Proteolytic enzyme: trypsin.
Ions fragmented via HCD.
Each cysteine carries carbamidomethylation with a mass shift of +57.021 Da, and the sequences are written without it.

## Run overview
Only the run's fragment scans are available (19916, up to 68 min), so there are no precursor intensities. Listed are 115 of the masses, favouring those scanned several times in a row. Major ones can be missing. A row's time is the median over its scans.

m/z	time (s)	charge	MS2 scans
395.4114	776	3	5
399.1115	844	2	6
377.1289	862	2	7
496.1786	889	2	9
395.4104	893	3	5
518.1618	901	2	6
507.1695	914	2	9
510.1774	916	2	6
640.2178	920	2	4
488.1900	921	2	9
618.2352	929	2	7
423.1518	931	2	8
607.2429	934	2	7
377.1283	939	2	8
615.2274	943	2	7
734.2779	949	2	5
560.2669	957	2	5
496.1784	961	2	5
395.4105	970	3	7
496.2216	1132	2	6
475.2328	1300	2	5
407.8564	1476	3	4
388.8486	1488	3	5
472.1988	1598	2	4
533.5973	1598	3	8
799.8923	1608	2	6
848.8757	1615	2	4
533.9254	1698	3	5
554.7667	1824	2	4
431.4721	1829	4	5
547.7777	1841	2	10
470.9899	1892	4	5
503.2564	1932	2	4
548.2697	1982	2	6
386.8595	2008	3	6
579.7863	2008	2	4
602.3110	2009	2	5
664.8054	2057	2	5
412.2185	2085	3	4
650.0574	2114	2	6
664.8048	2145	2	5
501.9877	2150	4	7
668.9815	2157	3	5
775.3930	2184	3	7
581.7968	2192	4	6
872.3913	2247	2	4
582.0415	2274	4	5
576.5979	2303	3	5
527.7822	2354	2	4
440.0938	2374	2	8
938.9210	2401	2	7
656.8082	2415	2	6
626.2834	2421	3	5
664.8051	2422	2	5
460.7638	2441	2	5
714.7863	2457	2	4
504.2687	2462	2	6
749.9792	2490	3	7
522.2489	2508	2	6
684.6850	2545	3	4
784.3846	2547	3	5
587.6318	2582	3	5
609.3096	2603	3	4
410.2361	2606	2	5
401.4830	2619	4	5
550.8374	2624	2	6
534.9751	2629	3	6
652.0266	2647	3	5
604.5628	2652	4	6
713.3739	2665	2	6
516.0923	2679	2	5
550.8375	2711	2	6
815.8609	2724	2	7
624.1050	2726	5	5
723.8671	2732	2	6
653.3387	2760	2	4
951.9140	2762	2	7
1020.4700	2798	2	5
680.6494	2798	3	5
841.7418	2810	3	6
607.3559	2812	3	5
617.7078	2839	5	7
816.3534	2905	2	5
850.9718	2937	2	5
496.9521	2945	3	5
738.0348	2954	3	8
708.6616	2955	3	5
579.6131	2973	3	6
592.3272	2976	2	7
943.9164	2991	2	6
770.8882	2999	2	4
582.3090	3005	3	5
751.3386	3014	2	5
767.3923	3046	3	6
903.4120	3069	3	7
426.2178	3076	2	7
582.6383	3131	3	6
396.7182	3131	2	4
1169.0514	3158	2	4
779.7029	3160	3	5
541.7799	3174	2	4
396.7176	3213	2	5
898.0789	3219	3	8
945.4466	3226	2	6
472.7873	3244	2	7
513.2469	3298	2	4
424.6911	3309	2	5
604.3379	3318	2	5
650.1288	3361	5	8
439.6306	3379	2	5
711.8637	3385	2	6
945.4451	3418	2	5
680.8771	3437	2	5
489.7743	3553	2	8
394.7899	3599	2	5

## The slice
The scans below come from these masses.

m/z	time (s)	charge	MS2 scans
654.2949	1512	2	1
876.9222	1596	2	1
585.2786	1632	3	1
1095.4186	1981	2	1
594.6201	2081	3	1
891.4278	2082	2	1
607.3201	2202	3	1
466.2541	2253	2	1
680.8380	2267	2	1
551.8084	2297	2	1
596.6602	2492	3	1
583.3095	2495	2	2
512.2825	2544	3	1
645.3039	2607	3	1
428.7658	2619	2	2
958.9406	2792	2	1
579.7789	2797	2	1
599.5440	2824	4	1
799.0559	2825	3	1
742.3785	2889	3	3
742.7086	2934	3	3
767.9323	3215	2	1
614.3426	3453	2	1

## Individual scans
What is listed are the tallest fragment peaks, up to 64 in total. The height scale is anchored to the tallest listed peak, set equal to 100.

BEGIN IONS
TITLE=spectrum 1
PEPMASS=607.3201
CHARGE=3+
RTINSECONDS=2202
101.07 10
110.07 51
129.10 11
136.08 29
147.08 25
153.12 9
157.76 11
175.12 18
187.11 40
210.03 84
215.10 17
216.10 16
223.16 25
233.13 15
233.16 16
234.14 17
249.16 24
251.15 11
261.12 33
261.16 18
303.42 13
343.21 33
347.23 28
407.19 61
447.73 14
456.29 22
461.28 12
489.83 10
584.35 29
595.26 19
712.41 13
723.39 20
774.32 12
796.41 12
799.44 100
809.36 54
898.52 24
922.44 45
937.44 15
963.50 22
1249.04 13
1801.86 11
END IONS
Assignments: {"175.12": "y1", "343.21": "y3", "456.29": "y4", "584.35": "y5", "712.41": "y6", "799.44": "y7", "898.52": "y8", "215.10": "b2", "809.36": "b7", "922.44": "b8", "187.11": "a2", "216.10": "int TN", "101.07": "imm Q", "110.07": "imm H"}
Proposed sequence: DVTNHQNIVSQQLPAR
How sure: 99%

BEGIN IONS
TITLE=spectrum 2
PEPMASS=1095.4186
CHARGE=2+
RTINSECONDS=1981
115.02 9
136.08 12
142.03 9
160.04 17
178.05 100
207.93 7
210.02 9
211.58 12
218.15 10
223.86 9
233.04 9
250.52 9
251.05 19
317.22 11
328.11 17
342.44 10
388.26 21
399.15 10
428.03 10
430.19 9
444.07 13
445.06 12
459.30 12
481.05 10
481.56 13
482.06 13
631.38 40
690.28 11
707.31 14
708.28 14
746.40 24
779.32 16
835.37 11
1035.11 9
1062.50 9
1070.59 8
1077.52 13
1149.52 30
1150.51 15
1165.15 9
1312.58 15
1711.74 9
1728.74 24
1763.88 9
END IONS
Assignments: none made
Proposed sequence: not identified

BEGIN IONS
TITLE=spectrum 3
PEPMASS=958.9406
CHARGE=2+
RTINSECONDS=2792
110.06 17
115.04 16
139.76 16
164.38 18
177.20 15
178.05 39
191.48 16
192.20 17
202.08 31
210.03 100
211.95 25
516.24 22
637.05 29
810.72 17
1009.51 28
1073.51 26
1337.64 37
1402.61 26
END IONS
Assignments: {"1073.51": "y9", "202.08": "b2", "516.24": "b5", "1337.64": "y12-64"}
Proposed sequence: NSTNVEQAFM[Oxidation]TM[Oxidation]AAEIK
How sure: 60%

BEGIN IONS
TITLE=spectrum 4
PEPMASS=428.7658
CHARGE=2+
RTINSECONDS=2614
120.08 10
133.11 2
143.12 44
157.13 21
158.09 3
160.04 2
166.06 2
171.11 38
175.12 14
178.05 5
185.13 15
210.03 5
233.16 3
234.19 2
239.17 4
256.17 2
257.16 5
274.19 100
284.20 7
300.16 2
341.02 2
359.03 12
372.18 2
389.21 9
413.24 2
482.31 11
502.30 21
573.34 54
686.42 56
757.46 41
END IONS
Assignments: {"175.12": "y1", "274.19": "y2", "389.21": "y3", "502.30": "y4", "573.34": "y5", "686.42": "y6", "757.46": "y7", "171.11": "b2", "284.20": "b3", "158.09": "y1-17", "257.16": "y2-17", "372.18": "y3-17", "143.12": "a2", "157.13": "int AL-28", "185.13": "int AL", "256.17": "int ALA", "300.16": "int ALD", "413.24": "int LALD"}
Proposed sequence: VALALDVR
How sure: 99%

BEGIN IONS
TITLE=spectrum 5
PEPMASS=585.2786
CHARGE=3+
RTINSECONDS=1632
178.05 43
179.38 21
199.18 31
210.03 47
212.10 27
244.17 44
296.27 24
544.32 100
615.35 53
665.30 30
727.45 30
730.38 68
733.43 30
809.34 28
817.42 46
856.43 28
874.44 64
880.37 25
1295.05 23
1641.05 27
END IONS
Assignments: {"544.32": "y5", "615.35": "y6", "730.38": "y7", "817.42": "y8", "874.44": "y9", "665.30": "b8", "809.34": "b10", "856.43": "y9-18"}
Proposed sequence: AAHAGGAESGAGSN[Deamidated]AGVNVR
How sure: 90%

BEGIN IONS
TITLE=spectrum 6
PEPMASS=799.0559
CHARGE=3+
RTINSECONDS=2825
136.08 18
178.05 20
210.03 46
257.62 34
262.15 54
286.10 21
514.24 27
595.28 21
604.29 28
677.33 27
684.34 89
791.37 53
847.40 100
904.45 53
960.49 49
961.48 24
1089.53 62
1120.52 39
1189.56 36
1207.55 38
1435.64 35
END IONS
Assignments: {"262.15": "y2", "514.24": "y4", "257.62": "y4(2+)", "684.34": "y6", "847.40": "y7", "960.49": "y8", "1089.53": "y9", "677.33": "b5", "791.37": "b6", "904.45": "b7", "1120.52": "b9", "1207.55": "b10", "604.29": "b10(2+)", "1189.56": "b10-18", "595.28": "b10-18(2+)", "136.08": "imm Y"}
Proposed sequence: RLEYDNLTDSVEIYGIHDSR
How sure: 99%

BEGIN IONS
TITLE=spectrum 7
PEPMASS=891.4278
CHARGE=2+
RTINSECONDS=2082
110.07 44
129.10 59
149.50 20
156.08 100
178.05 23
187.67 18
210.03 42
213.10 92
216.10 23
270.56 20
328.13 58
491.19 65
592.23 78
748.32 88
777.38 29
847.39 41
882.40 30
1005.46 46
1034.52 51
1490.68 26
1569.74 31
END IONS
Assignments: {"156.08": "y1", "213.10": "y2", "328.13": "y3", "491.19": "y4", "592.23": "y5", "748.32": "y7", "847.39": "y8", "1005.46": "y10", "1490.68": "y15", "777.38": "b7", "1034.52": "b10", "1569.74": "b15", "216.10": "int SQ", "110.07": "imm H"}
Proposed sequence: KYSQGNVSAVGVTYDGH
How sure: 99%

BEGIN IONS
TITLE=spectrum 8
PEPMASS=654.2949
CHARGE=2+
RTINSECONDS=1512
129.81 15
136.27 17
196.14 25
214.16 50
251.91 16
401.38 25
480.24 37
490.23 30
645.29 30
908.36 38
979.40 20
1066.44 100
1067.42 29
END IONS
Assignments: {"490.23": "y4", "908.36": "y8", "979.40": "y9", "1066.44": "y10", "214.16": "a2", "645.29": "parent-18(2+)"}
Proposed sequence: QLSASSEDNSNR
How sure: 90%

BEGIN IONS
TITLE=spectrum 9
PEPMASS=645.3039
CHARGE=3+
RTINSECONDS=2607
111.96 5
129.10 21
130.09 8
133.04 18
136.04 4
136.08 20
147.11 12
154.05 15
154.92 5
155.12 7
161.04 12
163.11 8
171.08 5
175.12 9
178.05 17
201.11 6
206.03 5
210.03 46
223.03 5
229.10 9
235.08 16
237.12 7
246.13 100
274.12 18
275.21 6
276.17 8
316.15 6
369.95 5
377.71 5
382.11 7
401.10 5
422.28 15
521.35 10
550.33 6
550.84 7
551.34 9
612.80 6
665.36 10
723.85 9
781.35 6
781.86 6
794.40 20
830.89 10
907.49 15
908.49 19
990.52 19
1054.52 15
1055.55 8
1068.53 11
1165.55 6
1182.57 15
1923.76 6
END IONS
Assignments: {"147.11": "y1", "275.21": "y2", "422.28": "y3", "521.35": "y4", "908.49": "y7", "1068.53": "y8", "1182.57": "y9", "723.85": "y11(2+)", "781.35": "y12(2+)", "830.89": "y13(2+)", "274.12": "b2", "129.10": "y1-18", "130.09": "y1-17", "1165.55": "y9-17", "133.04": "a1", "246.13": "a2", "276.17": "int FK", "316.15": "int VDT", "136.08": "imm Y"}
Proposed sequence: CIVDTYNCCNLVFKK
How sure: 99%

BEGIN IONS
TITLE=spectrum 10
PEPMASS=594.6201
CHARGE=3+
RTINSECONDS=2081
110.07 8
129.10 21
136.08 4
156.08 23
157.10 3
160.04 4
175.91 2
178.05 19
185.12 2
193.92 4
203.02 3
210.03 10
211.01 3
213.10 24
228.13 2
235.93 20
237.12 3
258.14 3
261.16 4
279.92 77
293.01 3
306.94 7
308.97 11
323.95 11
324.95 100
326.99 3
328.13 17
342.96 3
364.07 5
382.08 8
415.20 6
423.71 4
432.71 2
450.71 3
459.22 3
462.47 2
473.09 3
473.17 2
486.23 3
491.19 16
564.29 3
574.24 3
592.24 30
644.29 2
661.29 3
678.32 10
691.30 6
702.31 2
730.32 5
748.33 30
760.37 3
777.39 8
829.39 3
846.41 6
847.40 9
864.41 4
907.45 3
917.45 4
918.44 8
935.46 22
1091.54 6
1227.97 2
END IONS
Same neutral mass as scan 7, at another charge and at about the same time. The peaks in common include scan 7's b7, y1, y2, y3, y4, y5, y7 and y8.
Assignments: {"156.08": "y1", "213.10": "y2", "328.13": "y3", "491.19": "y4", "592.24": "y5", "691.30": "y6", "748.33": "y7", "847.40": "y8", "918.44": "y9", "564.29": "b5", "678.32": "b6", "777.39": "b7", "864.41": "b8", "432.71": "b8(2+)", "935.46": "b9", "1091.54": "b11", "473.17": "y4-18", "574.24": "y5-18", "730.32": "y7-18", "829.39": "y8-18", "415.20": "y8-18(2+)", "450.71": "y9-18(2+)", "661.29": "b6-17", "760.37": "b7-17", "846.41": "b8-18", "423.71": "b8-18(2+)", "917.45": "b9-18", "459.22": "b9-18(2+)", "129.10": "int VG-28", "157.10": "int VG", "228.13": "int AVG", "258.14": "int VSA", "110.07": "imm H", "136.08": "imm Y"}
Proposed sequence: KYSQGNVSAVGVTYDGH
How sure: 99%

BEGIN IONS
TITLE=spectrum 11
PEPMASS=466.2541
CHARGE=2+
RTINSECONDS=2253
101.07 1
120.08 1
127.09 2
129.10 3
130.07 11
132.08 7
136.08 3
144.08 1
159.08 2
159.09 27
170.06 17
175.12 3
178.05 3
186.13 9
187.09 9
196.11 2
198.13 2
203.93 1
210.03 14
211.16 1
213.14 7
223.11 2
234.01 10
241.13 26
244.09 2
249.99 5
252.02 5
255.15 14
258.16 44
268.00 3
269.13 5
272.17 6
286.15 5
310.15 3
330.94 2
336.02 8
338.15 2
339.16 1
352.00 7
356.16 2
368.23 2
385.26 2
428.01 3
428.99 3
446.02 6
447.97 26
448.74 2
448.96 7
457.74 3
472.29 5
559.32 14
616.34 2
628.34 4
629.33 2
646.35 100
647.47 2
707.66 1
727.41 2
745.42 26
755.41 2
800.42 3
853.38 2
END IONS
Assignments: {"175.12": "y1", "272.17": "y2", "385.26": "y3", "472.29": "y4", "559.32": "y5", "646.35": "y6", "745.42": "y7", "286.15": "b2", "255.15": "y2-17", "368.23": "y3-17", "628.34": "y6-18", "727.41": "y7-18", "258.16": "a2", "457.74": "parent-17(2+)", "159.09": "imm W"}
Proposed sequence: WVSSSLPR
How sure: 99%

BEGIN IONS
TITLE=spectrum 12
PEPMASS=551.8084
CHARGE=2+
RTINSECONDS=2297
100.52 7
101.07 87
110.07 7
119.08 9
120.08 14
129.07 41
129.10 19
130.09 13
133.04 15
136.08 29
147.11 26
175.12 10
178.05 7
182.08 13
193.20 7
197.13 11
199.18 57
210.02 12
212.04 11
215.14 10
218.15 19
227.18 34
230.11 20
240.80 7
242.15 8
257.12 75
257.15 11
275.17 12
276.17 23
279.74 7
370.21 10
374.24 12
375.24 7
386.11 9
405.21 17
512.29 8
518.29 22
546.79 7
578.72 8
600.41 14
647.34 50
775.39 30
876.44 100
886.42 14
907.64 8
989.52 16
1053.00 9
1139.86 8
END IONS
Assignments: {"175.12": "y1", "276.17": "y2", "405.21": "y3", "518.29": "y4", "647.34": "y5", "775.39": "y6", "876.44": "y7", "989.52": "y8", "227.18": "b2", "199.18": "a2", "101.07": "imm Q"}
Proposed sequence: LLTQEIETR
How sure: 99%

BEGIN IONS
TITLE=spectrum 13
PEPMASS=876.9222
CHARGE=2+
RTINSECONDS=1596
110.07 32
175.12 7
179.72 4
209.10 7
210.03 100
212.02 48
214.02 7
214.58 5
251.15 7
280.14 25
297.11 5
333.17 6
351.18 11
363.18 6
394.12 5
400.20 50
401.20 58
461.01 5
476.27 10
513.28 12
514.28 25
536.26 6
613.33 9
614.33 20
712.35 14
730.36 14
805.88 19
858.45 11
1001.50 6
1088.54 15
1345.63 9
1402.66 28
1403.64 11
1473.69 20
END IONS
Assignments: {"175.12": "y1", "1001.50": "y11", "1088.54": "y12", "1345.63": "y15", "1402.66": "y16", "1473.69": "y17", "805.88": "y18(2+)", "280.14": "b3", "351.18": "b4", "536.26": "b7", "110.07": "imm H"}
Proposed sequence: AAHAGGAESGAGSNAGVNVR
How sure: 90%

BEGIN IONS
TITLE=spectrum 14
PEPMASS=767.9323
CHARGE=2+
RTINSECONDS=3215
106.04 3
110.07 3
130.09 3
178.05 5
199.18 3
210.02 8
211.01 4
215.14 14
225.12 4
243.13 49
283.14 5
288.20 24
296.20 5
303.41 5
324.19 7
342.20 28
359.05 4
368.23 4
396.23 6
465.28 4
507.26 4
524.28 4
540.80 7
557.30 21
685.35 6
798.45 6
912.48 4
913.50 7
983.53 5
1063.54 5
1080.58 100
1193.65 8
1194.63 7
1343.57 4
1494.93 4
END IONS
Assignments: {"288.20": "y2", "557.30": "y5", "685.35": "y6", "798.45": "y7", "912.48": "y8", "983.53": "y9", "1080.58": "y10", "540.80": "y10(2+)", "1193.65": "y11", "243.13": "b2", "342.20": "b3", "1063.54": "y10-17", "225.12": "b2-18", "324.19": "b3-18", "215.14": "a2", "283.14": "int PAN", "524.28": "int PANLQ"}
Proposed sequence: ELVLPANLQPGDLR
How sure: 99%

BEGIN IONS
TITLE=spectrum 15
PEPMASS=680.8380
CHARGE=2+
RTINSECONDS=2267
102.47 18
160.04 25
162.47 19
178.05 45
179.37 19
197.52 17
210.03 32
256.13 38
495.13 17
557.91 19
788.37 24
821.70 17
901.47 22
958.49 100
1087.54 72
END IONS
Assignments: {"788.37": "y6", "901.47": "y7", "958.49": "y8", "1087.54": "y9", "256.13": "b3-18"}
Proposed sequence: SSVEGLNQEIER
How sure: 90%

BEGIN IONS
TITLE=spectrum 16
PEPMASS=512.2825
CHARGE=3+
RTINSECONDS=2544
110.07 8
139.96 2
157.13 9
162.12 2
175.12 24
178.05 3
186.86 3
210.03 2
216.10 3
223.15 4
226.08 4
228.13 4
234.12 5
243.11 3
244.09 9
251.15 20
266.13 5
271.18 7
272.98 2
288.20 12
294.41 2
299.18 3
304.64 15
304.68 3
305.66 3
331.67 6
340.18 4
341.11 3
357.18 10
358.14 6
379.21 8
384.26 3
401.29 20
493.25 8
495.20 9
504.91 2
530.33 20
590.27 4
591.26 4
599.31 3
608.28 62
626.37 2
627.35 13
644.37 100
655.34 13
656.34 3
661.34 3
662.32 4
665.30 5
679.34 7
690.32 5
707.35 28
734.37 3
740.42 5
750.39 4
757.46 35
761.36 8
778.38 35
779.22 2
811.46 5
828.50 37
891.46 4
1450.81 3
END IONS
Assignments: {"175.12": "y1", "288.20": "y2", "401.29": "y3", "530.33": "y4", "644.37": "y5", "757.46": "y6", "828.50": "y7", "251.15": "b2", "379.21": "b3", "493.25": "b4", "608.28": "b5", "304.64": "b5(2+)", "707.35": "b6", "778.38": "b7", "891.46": "b8", "271.18": "y2-17", "384.26": "y3-17", "626.37": "y5-18", "627.35": "y5-17", "740.42": "y6-17", "811.46": "y7-17", "590.27": "b5-18", "591.26": "b5-17", "690.32": "b6-17", "761.36": "b7-17", "223.15": "a2", "750.39": "a7", "216.10": "int NE-28", "226.08": "int NE-18", "228.13": "int IN", "243.11": "int QN", "244.09": "int NE", "266.13": "int HQ", "357.18": "int INE", "358.14": "int QND", "495.20": "int HQND", "110.07": "imm H"}
Proposed sequence: LHQNDVAINELIR
How sure: 99%

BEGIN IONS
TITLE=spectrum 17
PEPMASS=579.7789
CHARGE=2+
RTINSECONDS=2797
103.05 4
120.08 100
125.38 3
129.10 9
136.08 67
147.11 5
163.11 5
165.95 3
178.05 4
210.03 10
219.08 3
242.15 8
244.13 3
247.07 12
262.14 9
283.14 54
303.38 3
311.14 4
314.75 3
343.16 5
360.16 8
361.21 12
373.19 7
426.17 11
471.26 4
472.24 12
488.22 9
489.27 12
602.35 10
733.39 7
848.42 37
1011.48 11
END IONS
Assignments: {"147.11": "y1", "262.14": "y2", "361.21": "y3", "489.27": "y4", "602.35": "y5", "733.39": "y6", "848.42": "y7", "1011.48": "y8", "311.14": "b2", "426.17": "b3", "129.10": "y1-18", "244.13": "y2-18", "471.26": "y4-18", "472.24": "y4-17", "283.14": "a2", "219.08": "int DM-28", "242.15": "int IQ", "247.07": "int DM", "343.16": "int QVD", "360.16": "int DMI", "373.19": "int MIQ", "488.22": "int DMIQ", "120.08": "imm F", "136.08": "imm Y"}
Proposed sequence: FYDMIQVDK
How sure: 99%

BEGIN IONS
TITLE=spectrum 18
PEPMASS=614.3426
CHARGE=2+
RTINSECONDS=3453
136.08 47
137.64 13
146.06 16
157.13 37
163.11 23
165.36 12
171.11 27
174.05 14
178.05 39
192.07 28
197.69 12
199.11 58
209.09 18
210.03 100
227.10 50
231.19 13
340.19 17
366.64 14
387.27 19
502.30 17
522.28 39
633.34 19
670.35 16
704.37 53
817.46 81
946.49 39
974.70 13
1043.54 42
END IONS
Assignments: {"387.27": "y3", "502.30": "y4", "633.34": "y5", "704.37": "y6", "817.46": "y7", "1043.54": "y9", "522.28": "y9(2+)", "157.13": "a2"}
Proposed sequence: ALPELAMDVLR
How sure: 99%

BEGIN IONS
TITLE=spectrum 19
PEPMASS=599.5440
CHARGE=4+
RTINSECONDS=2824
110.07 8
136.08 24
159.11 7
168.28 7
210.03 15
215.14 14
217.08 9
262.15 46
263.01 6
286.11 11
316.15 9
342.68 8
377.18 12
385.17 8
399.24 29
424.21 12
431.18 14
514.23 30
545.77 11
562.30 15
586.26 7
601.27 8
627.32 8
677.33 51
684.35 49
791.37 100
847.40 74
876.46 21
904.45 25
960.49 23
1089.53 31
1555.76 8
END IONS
Same neutral mass as scan 6, at another charge and at about the same time. Recurring here: that scan's b6, b7, y2, y4, y6, y7, y8 and y9.
Assignments: {"262.15": "y2", "377.18": "y3", "514.23": "y4", "627.32": "y5", "684.35": "y6", "342.68": "y6(2+)", "847.40": "y7", "424.21": "y7(2+)", "960.49": "y8", "1089.53": "y9", "399.24": "b3", "562.30": "b4", "677.33": "b5", "791.37": "b6", "904.45": "b7", "876.46": "a7", "215.14": "int LT", "217.08": "int TD", "316.15": "int SVE", "431.18": "int DSVE", "110.07": "imm H", "136.08": "imm Y"}
Proposed sequence: RLEYDNLTDSVEIYGIHDSR
How sure: 99%

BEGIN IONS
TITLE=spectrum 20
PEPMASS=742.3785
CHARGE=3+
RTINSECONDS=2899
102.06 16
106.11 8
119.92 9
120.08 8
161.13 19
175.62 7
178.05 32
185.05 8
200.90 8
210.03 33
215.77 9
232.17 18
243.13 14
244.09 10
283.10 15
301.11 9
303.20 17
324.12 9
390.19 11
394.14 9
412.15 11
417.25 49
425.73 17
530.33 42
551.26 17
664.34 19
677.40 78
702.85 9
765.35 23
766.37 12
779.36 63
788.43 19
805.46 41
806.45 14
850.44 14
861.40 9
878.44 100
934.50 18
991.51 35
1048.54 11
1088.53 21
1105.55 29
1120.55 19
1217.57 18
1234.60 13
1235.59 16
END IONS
Assignments: none made
Proposed sequence: no peptide assigned

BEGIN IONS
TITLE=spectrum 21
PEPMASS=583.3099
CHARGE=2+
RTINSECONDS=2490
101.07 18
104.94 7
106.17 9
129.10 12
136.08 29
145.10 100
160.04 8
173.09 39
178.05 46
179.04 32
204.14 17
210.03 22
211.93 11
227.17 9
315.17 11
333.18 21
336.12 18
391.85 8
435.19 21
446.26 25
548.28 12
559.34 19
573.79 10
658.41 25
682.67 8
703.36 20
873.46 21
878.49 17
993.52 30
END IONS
Assignments: {"204.14": "y2", "333.18": "y3", "446.26": "y4", "559.34": "y5", "658.41": "y6", "878.49": "y8", "993.52": "y9", "173.09": "b2", "129.10": "y1-18", "315.17": "y3-18", "145.10": "a2", "227.17": "int II", "336.12": "int DGY", "435.19": "int DGYV", "136.08": "imm Y"}
Proposed sequence: TADGYVIIEGK
How sure: 85%
Competing matches: TADGYIVIEGK - 10%
Different peptides fit this precursor.

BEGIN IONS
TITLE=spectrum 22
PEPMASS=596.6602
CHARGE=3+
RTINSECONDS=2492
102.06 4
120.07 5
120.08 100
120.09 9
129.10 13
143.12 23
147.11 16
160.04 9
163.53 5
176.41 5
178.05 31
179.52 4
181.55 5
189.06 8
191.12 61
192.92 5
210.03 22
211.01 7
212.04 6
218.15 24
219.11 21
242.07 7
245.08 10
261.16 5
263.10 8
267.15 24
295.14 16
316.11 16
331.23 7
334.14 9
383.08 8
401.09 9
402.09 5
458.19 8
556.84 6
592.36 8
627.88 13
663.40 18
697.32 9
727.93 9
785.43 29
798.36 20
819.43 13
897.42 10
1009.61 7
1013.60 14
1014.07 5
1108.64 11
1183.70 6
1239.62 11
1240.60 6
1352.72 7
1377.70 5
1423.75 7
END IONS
Assignments: {"147.11": "y1", "218.15": "y2", "331.23": "y3", "1013.60": "y10", "556.84": "y11(2+)", "1183.70": "y12", "592.36": "y12(2+)", "627.88": "y13(2+)", "663.40": "y14(2+)", "727.93": "y15(2+)", "785.43": "y16(2+)", "219.11": "b2", "334.14": "b3", "129.10": "y1-18", "191.12": "a2", "245.08": "int DE", "263.10": "int FD", "316.11": "int DEA", "102.06": "imm E", "120.08": "imm F"}
Proposed sequence: AFDEAAAVSGRPTAIIAK
How sure: 99%

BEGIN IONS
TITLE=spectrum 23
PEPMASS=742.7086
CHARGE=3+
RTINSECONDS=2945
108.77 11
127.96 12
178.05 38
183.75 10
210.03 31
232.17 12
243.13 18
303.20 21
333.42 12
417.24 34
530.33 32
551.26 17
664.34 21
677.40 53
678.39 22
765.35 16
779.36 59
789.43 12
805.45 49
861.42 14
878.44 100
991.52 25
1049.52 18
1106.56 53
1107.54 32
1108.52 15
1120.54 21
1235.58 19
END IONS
Assignments: {"417.24": "y3", "878.44": "b7", "991.52": "b8", "1120.54": "b9", "861.42": "b7-17"}
Proposed sequence: ENKTLYELEEHIPPDLER via the M+1 peak
How sure: 25%
Competing matches: DEPIPEGWALGPDGKLTTDSK - 10%
Different peptides fit this precursor.

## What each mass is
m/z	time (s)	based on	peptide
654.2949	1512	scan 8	QLSASSEDNSNR
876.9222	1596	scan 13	AAHAGGAESGAGSNAGVNVR
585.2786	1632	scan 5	AAHAGGAESGAGSN[Deamidated]AGVNVR
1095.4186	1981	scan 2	unknown
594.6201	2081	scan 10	KYSQGNVSAVGVTYDGH
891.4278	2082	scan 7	KYSQGNVSAVGVTYDGH
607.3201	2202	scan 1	DVTNHQNIVSQQLPAR
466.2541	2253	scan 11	WVSSSLPR
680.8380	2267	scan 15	SSVEGLNQEIER
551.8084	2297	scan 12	LLTQEIETR
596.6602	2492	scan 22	AFDEAAAVSGRPTAIIAK
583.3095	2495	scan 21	TADGYVIIEGK
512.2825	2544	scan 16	LHQNDVAINELIR
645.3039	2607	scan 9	CIVDTYNCCNLVFKK
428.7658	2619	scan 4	VALALDVR
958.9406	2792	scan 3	NSTNVEQAFM[Oxidation]TM[Oxidation]AAEIK (uncertain)
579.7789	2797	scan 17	FYDMIQVDK
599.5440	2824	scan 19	RLEYDNLTDSVEIYGIHDSR
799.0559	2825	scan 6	RLEYDNLTDSVEIYGIHDSR
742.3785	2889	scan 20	unknown
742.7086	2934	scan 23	ENKTLYELEEHIPPDLER via the M+1 peak (only a guess)
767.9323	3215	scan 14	ELVLPANLQPGDLR
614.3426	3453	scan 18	ALPELAMDVLR